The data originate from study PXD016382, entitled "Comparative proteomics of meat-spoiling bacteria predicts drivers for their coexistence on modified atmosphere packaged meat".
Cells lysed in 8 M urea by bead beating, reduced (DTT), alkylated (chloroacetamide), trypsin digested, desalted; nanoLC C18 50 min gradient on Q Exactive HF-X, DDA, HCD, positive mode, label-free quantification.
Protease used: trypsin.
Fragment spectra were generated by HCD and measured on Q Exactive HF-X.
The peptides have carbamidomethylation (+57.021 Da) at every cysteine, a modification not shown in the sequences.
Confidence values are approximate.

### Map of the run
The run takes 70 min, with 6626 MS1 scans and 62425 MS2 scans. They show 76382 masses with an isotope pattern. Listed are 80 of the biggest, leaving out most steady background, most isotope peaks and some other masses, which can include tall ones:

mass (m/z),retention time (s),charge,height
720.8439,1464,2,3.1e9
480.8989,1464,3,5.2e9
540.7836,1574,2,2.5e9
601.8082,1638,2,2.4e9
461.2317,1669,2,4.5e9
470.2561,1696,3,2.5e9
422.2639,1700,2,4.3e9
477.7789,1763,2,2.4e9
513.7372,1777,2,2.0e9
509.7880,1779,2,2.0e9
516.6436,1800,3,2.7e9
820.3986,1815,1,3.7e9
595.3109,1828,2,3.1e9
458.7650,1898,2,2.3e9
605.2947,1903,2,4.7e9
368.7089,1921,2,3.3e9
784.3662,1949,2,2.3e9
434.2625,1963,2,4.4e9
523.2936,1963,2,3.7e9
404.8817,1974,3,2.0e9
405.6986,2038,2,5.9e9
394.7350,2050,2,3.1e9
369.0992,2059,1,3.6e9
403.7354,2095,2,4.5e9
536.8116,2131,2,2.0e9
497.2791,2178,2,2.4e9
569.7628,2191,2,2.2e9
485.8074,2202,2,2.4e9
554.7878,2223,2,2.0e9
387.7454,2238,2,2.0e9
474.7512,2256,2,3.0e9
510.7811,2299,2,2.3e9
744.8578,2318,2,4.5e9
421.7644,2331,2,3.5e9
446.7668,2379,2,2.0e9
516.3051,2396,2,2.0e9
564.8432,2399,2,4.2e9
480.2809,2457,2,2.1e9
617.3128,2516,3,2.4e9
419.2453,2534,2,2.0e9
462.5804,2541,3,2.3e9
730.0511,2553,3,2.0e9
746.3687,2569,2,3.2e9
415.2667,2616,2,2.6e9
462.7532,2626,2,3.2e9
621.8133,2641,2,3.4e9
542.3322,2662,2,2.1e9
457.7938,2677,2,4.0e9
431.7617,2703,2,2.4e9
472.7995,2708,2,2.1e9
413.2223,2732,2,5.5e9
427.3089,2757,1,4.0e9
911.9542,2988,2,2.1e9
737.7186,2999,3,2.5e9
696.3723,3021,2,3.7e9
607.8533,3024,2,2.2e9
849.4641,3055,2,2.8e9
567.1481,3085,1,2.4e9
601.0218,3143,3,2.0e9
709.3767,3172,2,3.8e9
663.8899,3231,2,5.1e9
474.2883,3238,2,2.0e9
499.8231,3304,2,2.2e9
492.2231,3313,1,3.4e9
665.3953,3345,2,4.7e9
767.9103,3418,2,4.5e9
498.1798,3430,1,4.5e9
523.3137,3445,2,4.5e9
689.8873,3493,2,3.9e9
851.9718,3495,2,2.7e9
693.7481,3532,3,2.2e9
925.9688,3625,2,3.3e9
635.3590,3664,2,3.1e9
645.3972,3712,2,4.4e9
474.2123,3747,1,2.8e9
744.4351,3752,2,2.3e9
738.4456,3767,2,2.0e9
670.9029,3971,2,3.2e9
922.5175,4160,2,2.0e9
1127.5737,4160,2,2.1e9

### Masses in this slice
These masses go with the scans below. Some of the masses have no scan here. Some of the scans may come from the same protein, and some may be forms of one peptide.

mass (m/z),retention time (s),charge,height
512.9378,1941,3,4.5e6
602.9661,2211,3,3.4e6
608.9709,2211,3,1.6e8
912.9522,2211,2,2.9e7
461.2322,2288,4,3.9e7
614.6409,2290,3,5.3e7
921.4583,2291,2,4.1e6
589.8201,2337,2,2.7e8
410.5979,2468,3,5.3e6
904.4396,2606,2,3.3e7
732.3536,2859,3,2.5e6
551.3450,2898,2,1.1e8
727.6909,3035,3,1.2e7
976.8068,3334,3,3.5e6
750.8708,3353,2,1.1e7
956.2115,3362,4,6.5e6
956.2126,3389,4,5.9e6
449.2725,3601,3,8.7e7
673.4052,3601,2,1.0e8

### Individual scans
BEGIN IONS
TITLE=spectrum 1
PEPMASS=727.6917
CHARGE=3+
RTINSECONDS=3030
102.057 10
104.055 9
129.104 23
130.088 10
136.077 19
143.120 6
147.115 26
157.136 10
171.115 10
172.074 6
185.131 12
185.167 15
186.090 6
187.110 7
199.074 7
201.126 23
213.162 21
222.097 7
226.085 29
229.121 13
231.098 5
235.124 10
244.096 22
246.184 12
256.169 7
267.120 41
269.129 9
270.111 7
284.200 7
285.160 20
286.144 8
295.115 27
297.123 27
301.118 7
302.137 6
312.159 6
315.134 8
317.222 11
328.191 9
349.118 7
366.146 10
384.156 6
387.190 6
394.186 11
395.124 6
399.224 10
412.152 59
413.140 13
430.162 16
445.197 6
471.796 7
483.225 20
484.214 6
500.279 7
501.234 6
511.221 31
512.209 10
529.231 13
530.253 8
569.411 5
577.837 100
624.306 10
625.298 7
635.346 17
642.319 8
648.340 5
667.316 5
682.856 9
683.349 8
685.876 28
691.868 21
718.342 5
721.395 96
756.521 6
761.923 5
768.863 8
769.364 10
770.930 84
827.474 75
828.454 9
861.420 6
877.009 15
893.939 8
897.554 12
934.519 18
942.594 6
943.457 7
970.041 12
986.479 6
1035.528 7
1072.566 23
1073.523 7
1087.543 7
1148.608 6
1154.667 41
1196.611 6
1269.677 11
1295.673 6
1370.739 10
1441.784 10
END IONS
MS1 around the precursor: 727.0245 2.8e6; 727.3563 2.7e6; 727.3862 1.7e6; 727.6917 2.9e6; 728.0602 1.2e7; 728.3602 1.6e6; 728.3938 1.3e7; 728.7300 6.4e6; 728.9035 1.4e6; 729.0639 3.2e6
Hits: {"DLTEAITAYQSGYVHMHSR selected as M+2": "80%", "anything else": "20%"}
Source protein: DNA-directed RNA polymerase subunit beta' (rpoC, A0AAW9JXY1), if the peptide is right
Identified fragments:
102.06 → Imm-E
104.06 → Imm-M
136.08 → Imm-Y
201.13 → a2
229.12 → b2
312.16 → b3-H2O
530.25 → b5
667.32 → y5
718.34 → y12++
768.86 → y13++
769.36 → y13++ iso1
986.48 → y8
1073.52 → y9

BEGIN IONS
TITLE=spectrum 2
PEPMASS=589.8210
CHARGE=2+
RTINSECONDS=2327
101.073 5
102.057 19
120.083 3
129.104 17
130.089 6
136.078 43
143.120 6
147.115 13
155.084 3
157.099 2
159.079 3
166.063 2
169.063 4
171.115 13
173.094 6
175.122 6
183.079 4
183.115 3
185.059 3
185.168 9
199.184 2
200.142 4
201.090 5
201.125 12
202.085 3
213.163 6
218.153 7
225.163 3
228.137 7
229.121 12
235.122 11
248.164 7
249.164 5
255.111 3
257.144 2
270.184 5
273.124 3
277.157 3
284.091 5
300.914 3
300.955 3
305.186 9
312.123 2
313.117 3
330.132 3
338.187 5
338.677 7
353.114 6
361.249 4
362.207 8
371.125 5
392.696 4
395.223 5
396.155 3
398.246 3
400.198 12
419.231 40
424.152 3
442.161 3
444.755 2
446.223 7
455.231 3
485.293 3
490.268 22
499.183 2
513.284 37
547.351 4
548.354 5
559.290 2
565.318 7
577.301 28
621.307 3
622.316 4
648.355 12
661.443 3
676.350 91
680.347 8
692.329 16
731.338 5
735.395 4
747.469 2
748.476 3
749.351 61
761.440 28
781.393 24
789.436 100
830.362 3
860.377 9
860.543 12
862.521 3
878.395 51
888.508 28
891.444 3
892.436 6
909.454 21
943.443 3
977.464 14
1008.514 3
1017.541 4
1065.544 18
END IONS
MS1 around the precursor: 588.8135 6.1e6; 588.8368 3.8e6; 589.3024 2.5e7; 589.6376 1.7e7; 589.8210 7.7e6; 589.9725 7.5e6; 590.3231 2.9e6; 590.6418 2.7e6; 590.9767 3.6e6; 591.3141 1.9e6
Hits: {"IGVQTDNIYR": "99%"}
Source protein: DNA-directed RNA polymerase subunit beta' (rpoC, A0AAW9JXY1)
Identified fragments:
101.07 → Imm-Q
136.08 → Imm-Y
143.12 → a2
171.12 → b2
175.12 → y1
270.18 → b3
338.19 → y2
398.25 → b4
446.22 → y7-H2O++
455.23 → y7++
565.32 → y4
680.35 → y5
781.39 → y6
891.44 → y7-H2O
892.44 → y7-NH3
909.45 → y7
1008.51 → y8
1065.54 → y9
Apparently also in the isolation window: RNEIYLVEGDSAGGSAK/3 at m/z 589.30, with y1 147.12, y2 218.15, y3 305.19, y4 362.21, b3 400.20, y5 419.23, y6 490.27, b4 513.28, y7 577.30, b5 676.35, y8 692.33, y9 749.35, b6 789.44, y10 878.40, b7 888.51, y11 977.46

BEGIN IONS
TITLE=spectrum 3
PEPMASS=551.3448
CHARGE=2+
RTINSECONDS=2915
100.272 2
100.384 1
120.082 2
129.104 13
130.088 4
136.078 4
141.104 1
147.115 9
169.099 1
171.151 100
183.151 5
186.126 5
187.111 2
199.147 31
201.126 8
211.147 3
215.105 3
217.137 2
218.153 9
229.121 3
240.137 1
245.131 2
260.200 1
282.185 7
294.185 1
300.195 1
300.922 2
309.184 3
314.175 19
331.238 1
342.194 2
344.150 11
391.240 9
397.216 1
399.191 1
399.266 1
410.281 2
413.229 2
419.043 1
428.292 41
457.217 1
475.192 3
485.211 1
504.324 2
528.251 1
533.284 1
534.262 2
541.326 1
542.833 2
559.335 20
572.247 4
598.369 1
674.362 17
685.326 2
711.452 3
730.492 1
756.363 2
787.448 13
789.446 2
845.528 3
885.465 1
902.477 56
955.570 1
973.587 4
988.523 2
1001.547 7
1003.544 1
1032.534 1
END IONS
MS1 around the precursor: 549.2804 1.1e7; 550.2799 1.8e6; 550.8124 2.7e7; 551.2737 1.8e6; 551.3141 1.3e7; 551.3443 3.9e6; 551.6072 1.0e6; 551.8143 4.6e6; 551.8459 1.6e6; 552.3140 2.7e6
Hits: {"KQDLILPFK": "90%"}
Source protein: DNA-directed RNA polymerase subunit beta' (rpoC, A0AAW9JXY1)
Identified fragments:
120.08 → Imm-F
129.10 → y1-H2O
130.09 → y1-NH3
147.12 → y1
240.14 → b2-NH3
294.19 → y2
391.24 → y3
504.32 → y4
542.83 → prec-NH3++
598.37 → b5
711.45 → b6
730.49 → y6
845.53 → y7
955.57 → b8
973.59 → y8
Apparently also in the isolation window: VVDIDMPIAK/2 at m/z 550.81, with b2 199.15, y2 218.15, b3 314.18, y3 331.24, y4 428.29, y5 559.34, y6 674.36, y7 787.45, y8 902.48, y9 1001.55

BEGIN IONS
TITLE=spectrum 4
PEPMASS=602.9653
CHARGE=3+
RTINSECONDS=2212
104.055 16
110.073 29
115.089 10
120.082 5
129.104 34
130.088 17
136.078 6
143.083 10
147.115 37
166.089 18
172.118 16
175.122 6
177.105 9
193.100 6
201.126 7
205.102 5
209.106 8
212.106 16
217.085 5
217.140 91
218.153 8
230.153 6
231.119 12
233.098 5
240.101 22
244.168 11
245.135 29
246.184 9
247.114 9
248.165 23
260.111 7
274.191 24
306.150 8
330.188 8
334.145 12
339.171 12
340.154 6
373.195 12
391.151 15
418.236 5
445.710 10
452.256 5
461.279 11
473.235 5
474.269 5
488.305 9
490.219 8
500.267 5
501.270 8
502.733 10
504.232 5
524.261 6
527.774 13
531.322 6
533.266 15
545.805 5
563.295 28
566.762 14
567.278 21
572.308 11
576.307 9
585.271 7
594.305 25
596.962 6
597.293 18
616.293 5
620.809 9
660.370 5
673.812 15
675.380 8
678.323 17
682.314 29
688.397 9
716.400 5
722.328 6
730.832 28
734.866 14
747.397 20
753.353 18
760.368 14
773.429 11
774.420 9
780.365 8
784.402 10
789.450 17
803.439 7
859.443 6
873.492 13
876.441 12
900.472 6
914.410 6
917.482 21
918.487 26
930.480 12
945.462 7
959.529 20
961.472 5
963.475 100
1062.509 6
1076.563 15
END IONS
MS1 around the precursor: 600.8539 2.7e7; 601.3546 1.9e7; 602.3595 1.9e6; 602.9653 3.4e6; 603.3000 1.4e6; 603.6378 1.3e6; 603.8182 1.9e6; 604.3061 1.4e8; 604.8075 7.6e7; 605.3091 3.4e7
Hits: {"QE[Dehydrated]VLDDAHNQVDNVTK": "85%", "anything else": "15%"}
Source protein: DNA-directed RNA polymerase subunit beta' (rpoC, A0AAW9JXY1)
Identified fragments:
110.07 → Imm-H
129.10 → y1-H2O
130.09 → y1-NH3
147.12 → y1
212.11 → a2
230.15 → y2-H2O
240.10 → b2
248.17 → y2
339.17 → b3
445.71 → b8++
452.26 → b4
461.28 → y4
502.73 → b9++
527.77 → y9++
563.30 → y10++
566.76 → b10++
576.31 → y5
596.96 → prec-H2O+++
597.29 → prec-NH3+++
616.29 → b11++
620.81 → y11++
673.81 → b12++
675.38 → y6
678.32 → y12++
682.31 → b6
730.83 → b13++
734.87 → y13++
753.35 → b7
780.37 → b14++
784.40 → y14++
803.44 → y7
917.48 → y8

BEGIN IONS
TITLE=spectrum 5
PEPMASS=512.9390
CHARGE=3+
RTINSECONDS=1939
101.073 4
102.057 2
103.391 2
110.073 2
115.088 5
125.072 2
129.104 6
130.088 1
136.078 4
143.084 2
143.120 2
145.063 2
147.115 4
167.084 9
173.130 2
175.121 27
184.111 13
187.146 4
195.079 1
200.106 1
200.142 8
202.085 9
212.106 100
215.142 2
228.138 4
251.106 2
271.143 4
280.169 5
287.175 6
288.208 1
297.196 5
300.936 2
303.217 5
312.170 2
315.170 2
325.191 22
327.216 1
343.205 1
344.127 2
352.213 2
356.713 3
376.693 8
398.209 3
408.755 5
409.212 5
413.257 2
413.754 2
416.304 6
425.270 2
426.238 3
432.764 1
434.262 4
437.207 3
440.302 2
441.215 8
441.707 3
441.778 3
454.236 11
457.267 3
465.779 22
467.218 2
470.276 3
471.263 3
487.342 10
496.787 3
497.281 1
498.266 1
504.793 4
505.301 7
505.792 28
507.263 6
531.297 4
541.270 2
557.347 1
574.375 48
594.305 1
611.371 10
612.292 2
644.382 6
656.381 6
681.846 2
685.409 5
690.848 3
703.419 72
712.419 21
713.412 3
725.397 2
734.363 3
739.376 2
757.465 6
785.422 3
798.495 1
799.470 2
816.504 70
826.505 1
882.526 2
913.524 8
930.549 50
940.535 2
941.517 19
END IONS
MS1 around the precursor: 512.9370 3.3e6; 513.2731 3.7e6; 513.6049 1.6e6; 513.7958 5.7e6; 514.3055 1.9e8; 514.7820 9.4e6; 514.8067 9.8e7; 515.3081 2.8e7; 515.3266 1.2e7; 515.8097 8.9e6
Hits: {"RGLITDEERYER": "90%"}
Source protein: DNA-directed RNA polymerase subunit beta' (rpoC, A0AAW9JXY1)
Identified fragments:
102.06 → Imm-E
136.08 → Imm-Y
175.12 → y1
312.17 → y4++
327.22 → b3
376.69 → y5++
440.30 → b4
441.22 → y6++
507.26 → prec-NH3+++
656.38 → b6
681.85 → b11++
690.85 → y11++
734.36 → y5-H2O
785.42 → b7
Apparently also in the isolation window: SGGLTVSHLR/2 at m/z 513.80, with b2 145.06, b3 202.09, y2 288.21, b4 315.17, y5 611.37, y6 712.42, b8 739.38, y8 882.53

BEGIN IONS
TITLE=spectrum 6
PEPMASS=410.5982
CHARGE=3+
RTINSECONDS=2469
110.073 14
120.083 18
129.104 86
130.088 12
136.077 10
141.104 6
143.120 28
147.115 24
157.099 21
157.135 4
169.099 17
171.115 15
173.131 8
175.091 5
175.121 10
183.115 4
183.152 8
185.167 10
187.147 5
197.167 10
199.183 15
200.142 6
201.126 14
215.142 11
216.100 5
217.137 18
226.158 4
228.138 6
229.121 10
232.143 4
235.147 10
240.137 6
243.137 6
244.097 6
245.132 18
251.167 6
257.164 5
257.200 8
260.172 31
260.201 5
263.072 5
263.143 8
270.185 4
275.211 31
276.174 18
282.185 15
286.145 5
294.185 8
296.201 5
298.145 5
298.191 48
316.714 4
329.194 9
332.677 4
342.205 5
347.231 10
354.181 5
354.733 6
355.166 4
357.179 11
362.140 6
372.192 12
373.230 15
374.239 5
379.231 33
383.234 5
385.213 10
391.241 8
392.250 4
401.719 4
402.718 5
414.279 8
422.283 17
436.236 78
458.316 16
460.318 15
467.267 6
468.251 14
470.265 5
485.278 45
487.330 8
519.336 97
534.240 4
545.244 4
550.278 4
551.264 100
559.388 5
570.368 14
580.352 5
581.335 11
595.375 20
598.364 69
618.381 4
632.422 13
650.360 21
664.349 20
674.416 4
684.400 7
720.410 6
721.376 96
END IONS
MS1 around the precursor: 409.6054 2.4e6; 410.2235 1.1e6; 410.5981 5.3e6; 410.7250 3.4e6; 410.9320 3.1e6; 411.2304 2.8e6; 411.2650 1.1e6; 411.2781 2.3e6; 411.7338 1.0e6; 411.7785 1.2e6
Compared with scan 3, this peptide measures about 128.10 Da heavier. The peaks in common include that scan's b5 and y1. Shifted by that mass: scan 3's y2 to 422.28 (y3 here), y3 to 519.34 (y4 here), y4 to 632.42 (y5 here).
Hits: {"KQDLILPFKK": "99%"}
Source protein: DNA-directed RNA polymerase subunit beta' (rpoC, A0AAW9JXY1)
Identified fragments:
120.08 → Imm-F
129.10 → y1-H2O
130.09 → y1-NH3
147.12 → y1
240.14 → b2-NH3
257.16 → b2
257.20 → y2-H2O
260.17 → y4++
275.21 → y2
316.71 → y5++
342.21 → int(DLI)
354.18 → b3-H2O
355.17 → b3-NH3
357.18 → int(QDL)
372.19 → b3
373.23 → int(PFK)
422.28 → y3
467.27 → b4-H2O
468.25 → b4-NH3
470.27 → int(QDLI)
485.28 → b4
519.34 → y4
570.37 → a5
580.35 → b5-H2O
581.34 → b5-NH3
598.36 → b5
632.42 → y5

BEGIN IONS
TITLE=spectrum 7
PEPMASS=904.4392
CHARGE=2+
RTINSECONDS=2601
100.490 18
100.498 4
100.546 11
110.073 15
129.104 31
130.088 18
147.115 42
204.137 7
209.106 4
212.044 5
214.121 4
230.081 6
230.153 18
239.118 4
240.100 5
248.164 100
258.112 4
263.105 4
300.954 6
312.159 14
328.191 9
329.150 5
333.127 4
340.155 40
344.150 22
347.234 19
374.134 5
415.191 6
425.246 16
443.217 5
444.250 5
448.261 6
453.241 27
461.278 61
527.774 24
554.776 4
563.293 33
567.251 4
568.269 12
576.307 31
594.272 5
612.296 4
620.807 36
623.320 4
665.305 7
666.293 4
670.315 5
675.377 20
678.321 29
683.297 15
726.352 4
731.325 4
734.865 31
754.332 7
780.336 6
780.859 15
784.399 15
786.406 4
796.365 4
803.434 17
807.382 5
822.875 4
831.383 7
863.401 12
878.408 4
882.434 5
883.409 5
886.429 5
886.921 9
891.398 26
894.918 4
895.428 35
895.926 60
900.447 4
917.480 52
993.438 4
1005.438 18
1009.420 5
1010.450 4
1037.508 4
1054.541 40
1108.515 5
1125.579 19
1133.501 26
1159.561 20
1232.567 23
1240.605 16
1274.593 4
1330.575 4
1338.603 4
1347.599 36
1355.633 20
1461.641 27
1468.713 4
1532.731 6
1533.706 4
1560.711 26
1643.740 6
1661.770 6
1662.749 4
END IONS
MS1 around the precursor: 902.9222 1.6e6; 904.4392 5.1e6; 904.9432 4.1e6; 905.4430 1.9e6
Against scan 4, this peptide measures about 0.99 Da heavier. Shared peaks include scan 4's y7, y8, y9++, y10++, y11++, y12++, y13++ and y14++. Shifted by that mass, divided by the ion's charge: scan 4's b3 to 340.16, b4 to 453.24, b6 to 683.30, b7 to 754.33, b10++ to 567.25.
Hits: {"[Gln->pyro-Glu]-QEVLDDAHNQVDNVTK": "99%"}
Source protein: DNA-directed RNA polymerase subunit beta' (rpoC, A0AAW9JXY1)
Identified fragments:
110.07 → Imm-H
129.10 → y1-H2O
130.09 → y1-NH3
147.12 → y1
209.11 → int(AH)
214.12 → int(NV)
230.08 → int(DN)
230.15 → y2-H2O
248.16 → y2
312.16 → a3
328.19 → int(VLD)
329.15 → int(VDN)
340.16 → b3
344.15 → int(LDD)
347.23 → y3
415.19 → int(LDDA)
425.25 → a4
443.22 → int(VLDD)
444.25 → y4-NH3
453.24 → b4
461.28 → y4
527.77 → y9++
554.78 → y10-NH3++
563.29 → y10++
567.25 → b10++
568.27 → b5
576.31 → y5
612.30 → y11-NH3++
620.81 → y11++
675.38 → y6
678.32 → y12++
683.30 → b6
726.35 → y13-NH3++
731.33 → b13++
734.87 → y13++
754.33 → b7
780.86 → b14++
784.40 → y14++
786.41 → y7-NH3
803.43 → y7
822.88 → b15-NH3++
831.38 → b15++
863.40 → a8
891.40 → b8
895.43 → prec-H2O++
895.93 → prec-NH3++
900.45 → y8-NH3
917.48 → y8
1005.44 → b9
1037.51 → y9-NH3
1054.54 → y9
1125.58 → y10
1133.50 → b10
1232.57 → b11
1240.61 → y11
1330.58 → b12-NH3
1338.60 → y12-NH3
1347.60 → b12
1355.63 → y12
1461.64 → b13
1468.71 → y13
1560.71 → b14
1643.74 → b15-H2O
1661.77 → b15

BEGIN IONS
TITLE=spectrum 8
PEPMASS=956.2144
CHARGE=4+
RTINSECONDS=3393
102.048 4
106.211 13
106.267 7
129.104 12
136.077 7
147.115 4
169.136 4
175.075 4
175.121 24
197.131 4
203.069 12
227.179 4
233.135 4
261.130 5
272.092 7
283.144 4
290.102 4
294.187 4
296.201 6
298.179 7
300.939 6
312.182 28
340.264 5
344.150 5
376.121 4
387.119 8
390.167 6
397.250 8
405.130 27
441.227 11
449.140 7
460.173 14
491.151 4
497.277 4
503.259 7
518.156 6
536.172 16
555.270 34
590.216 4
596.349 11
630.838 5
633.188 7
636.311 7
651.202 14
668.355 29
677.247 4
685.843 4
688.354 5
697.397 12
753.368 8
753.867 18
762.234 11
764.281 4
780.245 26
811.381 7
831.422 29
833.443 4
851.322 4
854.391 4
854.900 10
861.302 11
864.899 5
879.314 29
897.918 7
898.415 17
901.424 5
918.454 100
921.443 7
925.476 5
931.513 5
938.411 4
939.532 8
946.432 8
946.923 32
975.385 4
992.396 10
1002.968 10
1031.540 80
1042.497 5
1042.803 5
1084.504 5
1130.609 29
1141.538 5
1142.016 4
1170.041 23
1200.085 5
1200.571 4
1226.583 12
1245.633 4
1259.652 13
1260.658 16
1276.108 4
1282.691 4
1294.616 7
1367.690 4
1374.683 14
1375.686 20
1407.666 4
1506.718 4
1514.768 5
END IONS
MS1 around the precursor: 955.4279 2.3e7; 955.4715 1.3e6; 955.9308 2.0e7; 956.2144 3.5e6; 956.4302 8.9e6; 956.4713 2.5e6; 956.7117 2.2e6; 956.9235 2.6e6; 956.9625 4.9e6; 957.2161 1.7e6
Hits: {"DGKPVVTPSQDM[Oxidation]VLGNYYLTMEEEGREGEGMVFK": "90%"}
Source protein: DNA-directed RNA polymerase subunit beta' (rpoC, A0AAW9JXY1)
Identified fragments:
129.10 → y1-H2O
136.08 → Imm-Y
147.12 → y1
197.13 → y3++
283.14 → b3-H2O
294.19 → y2
497.28 → b5
596.35 → b6
636.31 → b12++
685.84 → b13++
697.40 → b7
864.90 → y15++
921.44 → y16++
1002.97 → y17++
1042.50 → y27+++
1084.50 → y18++
1141.54 → y19++
1170.04 → y20++
1226.58 → y21++
1276.11 → y22++
Apparently also in the isolation window: ILLVDIDAQGNATSGLGVR/2 at m/z 956.54, with y1 175.12, b2 227.18, b3 340.26, y10 931.51, y12 1130.61, y13 1245.63

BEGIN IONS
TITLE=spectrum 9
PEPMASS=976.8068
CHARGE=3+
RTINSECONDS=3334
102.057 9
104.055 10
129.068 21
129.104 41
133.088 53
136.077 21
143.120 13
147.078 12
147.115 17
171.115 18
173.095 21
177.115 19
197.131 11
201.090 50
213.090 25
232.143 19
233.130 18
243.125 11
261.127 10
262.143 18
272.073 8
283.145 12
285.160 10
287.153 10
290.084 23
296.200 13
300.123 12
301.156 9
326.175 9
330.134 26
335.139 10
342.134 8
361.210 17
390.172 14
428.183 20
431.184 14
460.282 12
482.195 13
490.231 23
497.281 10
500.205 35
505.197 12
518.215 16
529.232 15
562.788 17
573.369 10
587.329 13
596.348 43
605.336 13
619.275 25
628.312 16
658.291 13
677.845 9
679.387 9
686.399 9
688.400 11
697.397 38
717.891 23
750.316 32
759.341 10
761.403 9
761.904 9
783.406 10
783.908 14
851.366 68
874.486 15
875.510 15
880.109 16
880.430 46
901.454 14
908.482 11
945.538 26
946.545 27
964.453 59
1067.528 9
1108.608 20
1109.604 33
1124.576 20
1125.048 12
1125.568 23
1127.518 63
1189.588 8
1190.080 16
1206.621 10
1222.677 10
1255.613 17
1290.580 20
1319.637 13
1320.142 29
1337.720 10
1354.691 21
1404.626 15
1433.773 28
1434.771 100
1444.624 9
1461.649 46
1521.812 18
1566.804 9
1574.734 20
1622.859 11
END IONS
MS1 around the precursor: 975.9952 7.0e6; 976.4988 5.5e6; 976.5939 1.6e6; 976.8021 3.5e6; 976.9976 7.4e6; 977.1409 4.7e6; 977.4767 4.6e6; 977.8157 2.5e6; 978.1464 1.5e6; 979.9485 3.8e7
Relative to scan 8, this peptide measures about 893.43 Da lighter. Recurring here: scan 8's b5, b6 and b7.
Hits: {"DGKPVVTPSQDMVLGNYYLTMEEEGR": "99%"}
Source protein: DNA-directed RNA polymerase subunit beta' (rpoC, A0AAW9JXY1)
Identified fragments:
102.06 → Imm-E
104.06 → Imm-M
136.08 → Imm-Y
232.14 → y2
283.15 → b3-H2O
285.16 → int(LGN)
296.20 → int(PVV)
301.16 → b3
335.14 → int(GNY)
428.18 → int(PSQD)
490.23 → y4
497.28 → b5
562.79 → b11++
596.35 → b6
619.28 → y5
628.31 → b12++
658.29 → int(PSQDMV)
677.85 → b13++
679.39 → b7-H2O
697.40 → b7
750.32 → y6
851.37 → y7
901.45 → b17++
964.45 → y8
1124.58 → b11
1127.52 → y9
1255.61 → b12
1290.58 → y10
1354.69 → b13
1404.63 → y11
1444.62 → y12-NH3
1461.65 → y12
1574.73 → y13
Apparently also in the isolation window: AEETSPDLYASVDLVVDK/2 at m/z 975.99, with y1 147.12, b2 201.09, y2 262.14, b3 330.13, y3 361.21, b4 431.18, y4 460.28, b5 518.22, y5 573.37, y6 688.40, y9 945.54, y10 1108.61, y13 1433.77

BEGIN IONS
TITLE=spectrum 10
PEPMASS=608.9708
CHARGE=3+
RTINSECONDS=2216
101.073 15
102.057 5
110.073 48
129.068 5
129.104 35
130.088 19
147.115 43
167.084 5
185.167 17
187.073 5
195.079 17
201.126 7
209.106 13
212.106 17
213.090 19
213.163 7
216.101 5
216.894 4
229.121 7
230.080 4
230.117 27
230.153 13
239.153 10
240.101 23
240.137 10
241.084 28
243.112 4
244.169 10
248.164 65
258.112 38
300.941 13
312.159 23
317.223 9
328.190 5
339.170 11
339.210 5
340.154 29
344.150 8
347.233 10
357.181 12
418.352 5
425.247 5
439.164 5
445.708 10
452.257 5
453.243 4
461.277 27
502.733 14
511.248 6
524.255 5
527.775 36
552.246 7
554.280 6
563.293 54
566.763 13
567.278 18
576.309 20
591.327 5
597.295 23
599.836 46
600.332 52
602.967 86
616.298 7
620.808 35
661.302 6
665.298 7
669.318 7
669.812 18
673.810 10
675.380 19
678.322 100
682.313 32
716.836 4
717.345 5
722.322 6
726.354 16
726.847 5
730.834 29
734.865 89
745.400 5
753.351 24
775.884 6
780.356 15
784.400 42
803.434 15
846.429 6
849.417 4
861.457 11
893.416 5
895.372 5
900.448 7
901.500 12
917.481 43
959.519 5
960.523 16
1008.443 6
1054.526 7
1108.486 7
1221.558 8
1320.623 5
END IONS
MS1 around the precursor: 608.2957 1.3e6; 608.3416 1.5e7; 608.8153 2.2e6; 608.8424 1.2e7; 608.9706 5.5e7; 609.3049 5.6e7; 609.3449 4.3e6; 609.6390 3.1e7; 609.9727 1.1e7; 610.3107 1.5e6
Compared with scan 7, the neutral mass is about 17.03 Da heavier. Shared peaks include that scan's y7, y8, y9++, y10++, y11++, y12++, y13++ and y14++. Shifted by that mass: scan 7's b3 to 357.18.
Hits: {"QEVLDDAHNQVDNVTK": "99%"}
Source protein: DNA-directed RNA polymerase subunit beta' (rpoC, A0AAW9JXY1)
Identified fragments:
101.07 → a1
102.06 → Imm-E
110.07 → Imm-H
129.10 → y1-H2O
130.09 → y1-NH3
147.12 → y1
185.17 → int(VL-CO)
187.07 → int(DA)
201.13 → int(VT)
209.11 → int(AH)
213.16 → int(VL)
229.12 → int(EV)
230.08 → int(DN)
230.12 → a2
230.15 → y2-H2O
240.10 → b2-H2O
241.08 → b2-NH3
243.11 → int(NQ)
248.16 → y2
258.11 → b2
328.19 → int(VLD)
339.17 → b3-H2O
340.15 → b3-NH3
344.15 → int(LDD)
347.23 → y3
357.18 → b3
439.16 → int(DDAH)
445.71 → b8-H2O++
452.26 → b4-H2O
453.24 → b4-NH3
461.28 → y4
502.73 → b9-H2O++
527.78 → y9++
563.29 → y10++
566.76 → b10-H2O++
576.31 → y5
602.97 → prec-H2O+++
616.30 → b11-H2O++
620.81 → y11++
669.32 → y12-H2O++
669.81 → y12-NH3++
673.81 → b12-H2O++
675.38 → y6
678.32 → y12++
682.31 → b6-H2O
726.35 → y13-NH3++
730.83 → b13-H2O++
734.87 → y13++
753.35 → b7-H2O
775.88 → y14-NH3++
784.40 → y14++
803.43 → y7
900.45 → y8-NH3
917.48 → y8

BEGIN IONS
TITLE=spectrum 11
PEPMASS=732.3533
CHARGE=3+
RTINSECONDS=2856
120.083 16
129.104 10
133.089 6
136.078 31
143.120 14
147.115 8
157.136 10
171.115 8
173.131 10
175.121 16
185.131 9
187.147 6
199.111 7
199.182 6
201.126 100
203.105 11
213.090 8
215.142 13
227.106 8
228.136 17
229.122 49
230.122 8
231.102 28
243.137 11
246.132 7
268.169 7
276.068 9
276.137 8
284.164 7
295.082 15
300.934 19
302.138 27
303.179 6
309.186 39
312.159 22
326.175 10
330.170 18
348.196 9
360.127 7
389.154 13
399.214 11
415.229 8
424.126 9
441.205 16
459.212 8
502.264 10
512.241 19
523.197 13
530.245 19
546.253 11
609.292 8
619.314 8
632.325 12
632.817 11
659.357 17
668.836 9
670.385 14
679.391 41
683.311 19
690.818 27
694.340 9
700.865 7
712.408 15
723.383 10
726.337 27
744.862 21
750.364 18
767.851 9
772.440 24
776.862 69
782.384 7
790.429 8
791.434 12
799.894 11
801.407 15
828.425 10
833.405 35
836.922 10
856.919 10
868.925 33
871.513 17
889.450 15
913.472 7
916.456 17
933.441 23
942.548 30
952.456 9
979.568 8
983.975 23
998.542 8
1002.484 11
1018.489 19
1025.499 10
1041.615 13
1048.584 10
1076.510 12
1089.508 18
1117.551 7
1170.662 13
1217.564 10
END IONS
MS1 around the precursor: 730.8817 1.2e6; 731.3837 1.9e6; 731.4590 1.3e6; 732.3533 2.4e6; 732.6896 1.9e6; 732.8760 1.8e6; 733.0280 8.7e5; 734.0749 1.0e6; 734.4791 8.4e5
Hits: {"DLTEAITAYQSGYVHM[Oxidation]HSR": "99%"}
Source protein: DNA-directed RNA polymerase subunit beta' (rpoC, A0AAW9JXY1)
Identified fragments:
136.08 → Imm-Y
175.12 → y1
201.13 → a2
229.12 → b2
302.14 → int(TEA)
312.16 → b3-H2O
330.17 → b3
399.21 → y3
441.21 → b4-H2O
459.21 → b4
512.24 → b5-H2O
546.25 → y4
609.29 → y10++
619.31 → y5-CH4SO
683.31 → y5
690.82 → y11++
694.34 → y12-CH4SO++
726.34 → y12++
744.86 → y13-CH4SO++
767.85 → y13-H2O++
776.86 → y13++
782.38 → y6
801.41 → y14-CH4SO++
833.41 → y14++
836.92 → y15-CH4SO++
868.93 → y15++
933.44 → y16++
983.98 → y17++
1025.50 → y9-CH4SO
1089.51 → y9
1217.56 → y10
Apparently also in the isolation window: ALYVETEDAVQAR/2 at m/z 732.88, with b2 185.13, b3 348.20, y6 659.36, y8 889.45, y9 1018.49

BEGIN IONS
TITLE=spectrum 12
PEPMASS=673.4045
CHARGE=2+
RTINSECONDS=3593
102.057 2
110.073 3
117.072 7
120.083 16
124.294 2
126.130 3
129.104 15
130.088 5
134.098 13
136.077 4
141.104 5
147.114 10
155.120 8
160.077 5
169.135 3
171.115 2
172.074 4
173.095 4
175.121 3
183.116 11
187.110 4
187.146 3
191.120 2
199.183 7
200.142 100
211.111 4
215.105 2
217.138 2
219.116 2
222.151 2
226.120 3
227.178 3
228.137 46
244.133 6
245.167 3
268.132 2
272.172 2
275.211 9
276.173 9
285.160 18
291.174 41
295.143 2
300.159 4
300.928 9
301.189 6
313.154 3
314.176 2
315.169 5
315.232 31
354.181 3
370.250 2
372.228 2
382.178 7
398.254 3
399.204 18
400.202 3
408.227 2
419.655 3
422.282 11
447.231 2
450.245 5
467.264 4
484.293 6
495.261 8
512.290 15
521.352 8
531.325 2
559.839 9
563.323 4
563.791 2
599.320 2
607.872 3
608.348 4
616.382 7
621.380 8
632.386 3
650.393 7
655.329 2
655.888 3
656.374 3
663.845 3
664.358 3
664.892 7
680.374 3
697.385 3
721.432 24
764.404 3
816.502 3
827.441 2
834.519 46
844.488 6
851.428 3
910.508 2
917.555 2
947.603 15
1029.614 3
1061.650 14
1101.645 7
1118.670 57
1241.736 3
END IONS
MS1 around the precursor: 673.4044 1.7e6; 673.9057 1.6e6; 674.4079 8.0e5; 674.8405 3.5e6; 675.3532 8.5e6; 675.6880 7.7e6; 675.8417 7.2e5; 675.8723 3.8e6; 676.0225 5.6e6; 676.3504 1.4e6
Hits: {"NLGNIIAEVFKK": "99%"}
Source protein: DNA-directed RNA polymerase subunit beta' (rpoC, A0AAW9JXY1)
Identified fragments:
102.06 → Imm-E
120.08 → Imm-F
129.10 → y1-H2O
130.09 → y1-NH3
147.11 → y1
171.12 → int(LG)
172.07 → int(GN)
199.18 → int(II-CO)
200.14 → a2
211.11 → b2-NH3
227.18 → int(II)
228.14 → b2
268.13 → b3-NH3
275.21 → y2
276.17 → int(FK)
285.16 → b3
300.16 → int(AEV)
314.18 → int(IAE)
382.18 → b4-NH3
399.20 → b4
422.28 → y3
447.23 → int(AEVF)
484.29 → a5
495.26 → b5-NH3
512.29 → b5
521.35 → y4
531.33 → y9++
559.84 → y10++
607.87 → y11-NH3++
608.35 → b6-NH3
616.38 → y11++
632.39 → y5-H2O
650.39 → y5
664.89 → prec-NH3++
721.43 → y6
816.50 → y7-H2O
834.52 → y7
947.60 → y8
1061.65 → y9
1101.65 → y10-NH3
1118.67 → y10

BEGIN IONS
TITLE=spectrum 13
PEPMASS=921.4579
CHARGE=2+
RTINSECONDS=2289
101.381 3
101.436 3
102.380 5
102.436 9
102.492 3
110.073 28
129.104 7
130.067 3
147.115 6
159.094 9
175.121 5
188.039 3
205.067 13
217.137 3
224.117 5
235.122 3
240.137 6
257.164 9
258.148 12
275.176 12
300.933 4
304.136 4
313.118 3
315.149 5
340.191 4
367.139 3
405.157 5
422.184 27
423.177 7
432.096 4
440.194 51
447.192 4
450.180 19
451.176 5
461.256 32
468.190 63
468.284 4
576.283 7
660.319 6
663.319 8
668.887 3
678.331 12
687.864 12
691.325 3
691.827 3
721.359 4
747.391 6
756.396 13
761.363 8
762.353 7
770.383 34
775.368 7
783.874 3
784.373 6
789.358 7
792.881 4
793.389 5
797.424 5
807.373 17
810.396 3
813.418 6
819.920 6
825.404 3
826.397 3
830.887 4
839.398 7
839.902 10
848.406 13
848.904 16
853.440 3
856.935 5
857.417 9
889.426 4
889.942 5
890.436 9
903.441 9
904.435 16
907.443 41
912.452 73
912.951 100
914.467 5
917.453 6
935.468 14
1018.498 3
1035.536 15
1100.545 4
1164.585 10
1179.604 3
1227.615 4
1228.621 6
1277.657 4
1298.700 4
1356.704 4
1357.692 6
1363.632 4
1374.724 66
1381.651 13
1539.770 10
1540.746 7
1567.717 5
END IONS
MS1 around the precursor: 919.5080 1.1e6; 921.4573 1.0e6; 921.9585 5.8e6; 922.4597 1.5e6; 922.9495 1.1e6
Hits: {"ESNHPIEKPFSDWQK": "99%"}
Source protein: DNA-directed RNA polymerase subunit beta' (rpoC, A0AAW9JXY1)
Identified fragments:
110.07 → Imm-H
129.10 → y1-H2O
147.12 → y1
159.09 → Imm-W
235.12 → int(HP)
257.16 → y2-H2O
258.15 → y2-NH3
275.18 → y2
313.12 → b3-H2O
315.15 → int(WQ)
340.19 → int(PIE)
440.19 → a4
447.19 → int(PFSD)
450.18 → b4-H2O
461.26 → y3
468.19 → b4
576.28 → y4
660.32 → b6-H2O
663.32 → y5
678.33 → b6
687.86 → y11++
691.33 → b12++
691.83 → b12++ iso1
747.39 → y12-H2O++
756.40 → y12++
775.37 → b13-H2O++
784.37 → b13++
789.36 → b7-H2O
807.37 → b7
810.40 → y6
813.42 → y13++
839.40 → b14-H2O++
839.90 → b14-H2O++ iso1
848.41 → b14++
848.90 → b14++ iso1
856.94 → y14++
889.43 → y7-H2O
907.44 → y7
912.45 → prec-H2O++
912.95 → prec-NH3++
917.45 → b8-H2O
935.47 → b8
1035.54 → y8
1164.59 → y9
1179.60 → b10
1277.66 → y10
1356.70 → y11-H2O
1357.69 → y11-NH3
1363.63 → b12-H2O
1374.72 → y11
1381.65 → b12

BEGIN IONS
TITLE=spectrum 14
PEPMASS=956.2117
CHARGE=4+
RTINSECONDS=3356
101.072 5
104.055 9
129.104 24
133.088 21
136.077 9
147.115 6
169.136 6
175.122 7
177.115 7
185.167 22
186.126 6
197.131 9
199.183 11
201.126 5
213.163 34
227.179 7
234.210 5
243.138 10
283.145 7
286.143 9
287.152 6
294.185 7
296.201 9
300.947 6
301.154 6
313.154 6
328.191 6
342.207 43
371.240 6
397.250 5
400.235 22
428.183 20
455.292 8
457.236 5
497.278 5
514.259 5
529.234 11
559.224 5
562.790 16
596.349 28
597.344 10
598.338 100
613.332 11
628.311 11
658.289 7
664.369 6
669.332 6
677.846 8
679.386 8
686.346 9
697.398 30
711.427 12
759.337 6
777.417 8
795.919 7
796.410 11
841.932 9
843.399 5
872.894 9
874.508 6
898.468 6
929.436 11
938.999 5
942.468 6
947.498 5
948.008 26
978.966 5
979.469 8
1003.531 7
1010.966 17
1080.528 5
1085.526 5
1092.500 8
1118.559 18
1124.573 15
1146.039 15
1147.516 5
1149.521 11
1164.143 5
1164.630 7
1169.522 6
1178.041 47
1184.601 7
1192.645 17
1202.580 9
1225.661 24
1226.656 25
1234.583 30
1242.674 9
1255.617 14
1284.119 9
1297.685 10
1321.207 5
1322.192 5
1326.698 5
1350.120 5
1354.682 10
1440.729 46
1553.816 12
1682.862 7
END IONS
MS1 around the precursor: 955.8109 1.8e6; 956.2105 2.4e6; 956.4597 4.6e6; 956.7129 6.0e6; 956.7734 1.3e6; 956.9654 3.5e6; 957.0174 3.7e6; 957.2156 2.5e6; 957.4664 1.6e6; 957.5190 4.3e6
The same precursor as scan 8. A modification may sit on another residue here, which would move the fragments between the two sites. Recurring here: scan 8's b5, b6, b7, y1, y2 and y3++.
Hits: {"DGKPVVTPSQDMVLGNYYLTM[Oxidation]EEEGREGEGMVFK": "50%", "DGKPVVTPSQDMVLGNYYLTMEEEGREGEGM[Oxidation]VFK": "40%"}
The site of the modification is ambiguous.
Source protein: DNA-directed RNA polymerase subunit beta' (rpoC, A0AAW9JXY1)
Identified fragments (first sequence):
101.07 → Imm-Q
104.06 → Imm-M
129.10 → y1-H2O
136.08 → Imm-Y
147.12 → y1
197.13 → y3++
283.15 → b3-H2O
286.14 → int(TPS)
294.19 → y2
296.20 → int(PVV)
301.15 → b3
313.15 → int(PSQ)
397.25 → int(PVVT)
428.18 → int(PSQD)
497.28 → b5
559.22 → int(PSQDM)
562.79 → b11++
596.35 → b6
628.31 → b12++
669.33 → b13-NH3++
677.85 → b13++
679.39 → b7-H2O
697.40 → b7
777.42 → b8-NH3
872.89 → y15++
929.44 → y16++
978.97 → y17-CH4SO++
979.47 → y17-CH4SO++ iso1
1010.97 → y17++
1092.50 → y18++
1124.57 → b11
1146.04 → y20-CH4SO++
1149.52 → y19++
1169.52 → y20-NH3++
1178.04 → y20++
1202.58 → y21-CH4SO++
1234.58 → y21++
1255.62 → b12
1284.12 → y22++
1326.70 → a13
1354.68 → b13
Apparently also in the isolation window: DVLEQTPPELSADIIDR/2 at m/z 956.00, with y1 175.12, b3 328.19, b4 457.24, b6 686.35, y11 1225.66

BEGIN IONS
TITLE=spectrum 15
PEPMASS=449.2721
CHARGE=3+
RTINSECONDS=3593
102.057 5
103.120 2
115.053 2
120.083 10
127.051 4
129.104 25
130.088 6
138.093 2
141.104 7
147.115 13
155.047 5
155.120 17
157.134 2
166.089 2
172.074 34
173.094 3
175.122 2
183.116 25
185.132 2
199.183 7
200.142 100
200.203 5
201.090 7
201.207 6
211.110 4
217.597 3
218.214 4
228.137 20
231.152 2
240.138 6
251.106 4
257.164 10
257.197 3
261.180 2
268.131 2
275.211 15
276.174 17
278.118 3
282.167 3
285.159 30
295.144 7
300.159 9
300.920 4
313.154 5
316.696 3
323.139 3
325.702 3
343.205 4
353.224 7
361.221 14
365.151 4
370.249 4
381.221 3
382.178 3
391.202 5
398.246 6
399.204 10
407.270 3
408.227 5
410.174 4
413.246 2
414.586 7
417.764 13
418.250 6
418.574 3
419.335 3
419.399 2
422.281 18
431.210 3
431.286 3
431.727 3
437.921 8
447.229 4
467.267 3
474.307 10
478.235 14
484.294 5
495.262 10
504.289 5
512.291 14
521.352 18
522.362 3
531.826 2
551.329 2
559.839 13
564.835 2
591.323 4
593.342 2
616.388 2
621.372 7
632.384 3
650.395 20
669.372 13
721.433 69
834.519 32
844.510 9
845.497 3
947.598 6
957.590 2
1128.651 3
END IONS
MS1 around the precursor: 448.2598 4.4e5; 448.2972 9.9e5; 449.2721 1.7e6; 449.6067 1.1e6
The same neutral mass as scan 12, in a different charge state and at about the same time. Shared peaks include scan 12's y3, y4, y5, y6, y7, y8, y10++ and y11++.
Hits: {"NLGNIIAEVFKK": "99%"}
Source protein: DNA-directed RNA polymerase subunit beta' (rpoC, A0AAW9JXY1)
Identified fragments:
102.06 → Imm-E
120.08 → Imm-F
129.10 → y1-H2O
130.09 → y1-NH3
147.12 → y1
157.13 → int(IA-CO)
172.07 → int(GN)
173.09 → int(AE-CO)
185.13 → int(IA)
200.14 → a2
201.09 → int(AE)
211.11 → b2-NH3
228.14 → b2
257.16 → a3
261.18 → y4++
268.13 → b3-NH3
275.21 → y2
276.17 → int(FK)
285.16 → b3
300.16 → int(AEV)
316.70 → y5-H2O++
325.70 → y5++
361.22 → y6++
382.18 → b4-NH3
398.25 → int(LGNI)
399.20 → b4
413.25 → int(IAEV)
417.76 → y7++
422.28 → y3
447.23 → int(AEVF)
474.31 → y8++
484.29 → a5
495.26 → b5-NH3
504.29 → int(EVFK)
512.29 → b5
521.35 → y4
551.33 → y10-NH3++
559.84 → y10++
616.39 → y11++
632.38 → y5-H2O
650.40 → y5
721.43 → y6
834.52 → y7
947.60 → y8

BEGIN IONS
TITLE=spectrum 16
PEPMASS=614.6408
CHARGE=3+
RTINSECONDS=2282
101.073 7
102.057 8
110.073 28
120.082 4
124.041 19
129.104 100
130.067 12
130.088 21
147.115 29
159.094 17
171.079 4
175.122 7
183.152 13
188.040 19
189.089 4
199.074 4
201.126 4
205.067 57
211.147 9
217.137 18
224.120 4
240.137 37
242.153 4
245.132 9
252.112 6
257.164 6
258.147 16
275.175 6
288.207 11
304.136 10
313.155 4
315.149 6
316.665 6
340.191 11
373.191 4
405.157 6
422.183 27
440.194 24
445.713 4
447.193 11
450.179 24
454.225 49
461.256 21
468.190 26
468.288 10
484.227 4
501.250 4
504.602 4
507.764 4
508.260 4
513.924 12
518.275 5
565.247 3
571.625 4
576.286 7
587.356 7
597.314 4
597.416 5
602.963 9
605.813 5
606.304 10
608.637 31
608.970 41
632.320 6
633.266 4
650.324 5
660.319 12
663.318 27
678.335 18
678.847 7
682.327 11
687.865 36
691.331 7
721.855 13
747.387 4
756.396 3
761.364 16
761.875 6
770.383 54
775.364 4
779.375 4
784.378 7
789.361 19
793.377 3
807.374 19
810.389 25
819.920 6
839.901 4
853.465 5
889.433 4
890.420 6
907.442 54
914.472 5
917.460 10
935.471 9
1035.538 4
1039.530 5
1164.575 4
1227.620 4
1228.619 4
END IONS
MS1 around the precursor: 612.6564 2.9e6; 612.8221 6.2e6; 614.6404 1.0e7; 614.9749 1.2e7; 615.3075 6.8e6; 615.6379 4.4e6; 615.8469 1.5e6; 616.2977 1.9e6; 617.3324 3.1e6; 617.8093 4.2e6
Same neutral mass as scan 13, in a different charge state and at about the same time. The peaks in common include that scan's y4, y5, y6, y7, y8, y9, y11++ and y12++.
Hits: {"ESNHPIEKPFSDWQK": "99%"}
Source protein: DNA-directed RNA polymerase subunit beta' (rpoC, A0AAW9JXY1)
Identified fragments:
101.07 → Imm-Q
102.06 → a1
110.07 → Imm-H
120.08 → Imm-F
129.10 → y1-H2O
130.09 → y1-NH3
147.12 → y1
159.09 → Imm-W
183.15 → int(PI-CO)
189.09 → a2
199.07 → b2-H2O
211.15 → int(PI)
217.14 → int(PF-CO)
245.13 → int(PF)
252.11 → int(NH)
257.16 → y2-H2O
258.15 → y2-NH3
275.18 → y2
315.15 → int(WQ)
340.19 → int(PIE)
440.19 → a4
445.71 → y7-NH3++
447.19 → int(PFSD)
450.18 → b4-H2O
454.23 → y7++
461.26 → y3
468.19 → b4
468.29 → int(PIEK)
504.60 → y12+++
507.76 → b9-H2O++
518.28 → y8++
565.25 → b5
571.63 → y14+++
576.29 → y4
608.64 → prec-H2O+++
608.97 → prec-NH3+++
660.32 → b6-H2O
663.32 → y5
678.34 → b6
682.33 → b12-H2O++
687.87 → y11++
691.33 → b12++
747.39 → y12-H2O++
756.40 → y12++
775.36 → b13-H2O++
779.38 → a7
784.38 → b13++
789.36 → b7-H2O
807.37 → b7
810.39 → y6
889.43 → y7-H2O
890.42 → y7-NH3
907.44 → y7
917.46 → b8-H2O
935.47 → b8
1035.54 → y8
1164.58 → y9
Apparently also in the isolation window: GM[Oxidation]VPSGASTGEHEAVELR/3 at m/z 614.97, with y1 175.12, b2 205.07, y2 288.21, b3 304.14, y5 587.36, y7 853.47, y9 1039.53, y11 1227.62

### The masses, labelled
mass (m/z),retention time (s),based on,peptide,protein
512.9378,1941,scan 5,RGLITDEERYER,rpoC
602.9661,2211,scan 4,QE[Dehydrated]VLDDAHNQVDNVTK,rpoC
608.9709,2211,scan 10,QEVLDDAHNQVDNVTK,rpoC
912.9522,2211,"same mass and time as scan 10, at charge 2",QEVLDDAHNQVDNVTK,rpoC
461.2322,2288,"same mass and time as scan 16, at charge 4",ESNHPIEKPFSDWQK,rpoC
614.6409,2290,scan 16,ESNHPIEKPFSDWQK,rpoC
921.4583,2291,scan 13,ESNHPIEKPFSDWQK,rpoC
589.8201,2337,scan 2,IGVQTDNIYR,rpoC
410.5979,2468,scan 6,KQDLILPFKK,rpoC
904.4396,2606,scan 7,[Gln->pyro-Glu]-QEVLDDAHNQVDNVTK,rpoC
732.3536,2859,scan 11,DLTEAITAYQSGYVHM[Oxidation]HSR,rpoC
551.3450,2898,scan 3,KQDLILPFK,rpoC
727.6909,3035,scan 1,DLTEAITAYQSGYVHMHSR selected as M+2 (uncertain),"rpoC, if the peptide is right"
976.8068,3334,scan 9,DGKPVVTPSQDMVLGNYYLTMEEEGR,rpoC
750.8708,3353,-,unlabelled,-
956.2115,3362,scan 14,DGKPVVTPSQDMVLGNYYLTM[Oxidation]EEEGREGEGMVFK (site uncertain),rpoC
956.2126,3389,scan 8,DGKPVVTPSQDM[Oxidation]VLGNYYLTMEEEGREGEGMVFK,rpoC
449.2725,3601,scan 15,NLGNIIAEVFKK,rpoC
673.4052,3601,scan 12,NLGNIIAEVFKK,rpoC

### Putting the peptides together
- Scans 2, 3, 4, 5, 6, 7, 8, 9, 10, 11, 12, 13, 14, 15 and 16: 10 peptides of DNA-directed RNA polymerase subunit beta' (rpoC, A0AAW9JXY1). These scans cover residues 484-561, 615-624, 626-637, 677-692 and 696-707 of its 1215 residues. Scan 1 may belong here too.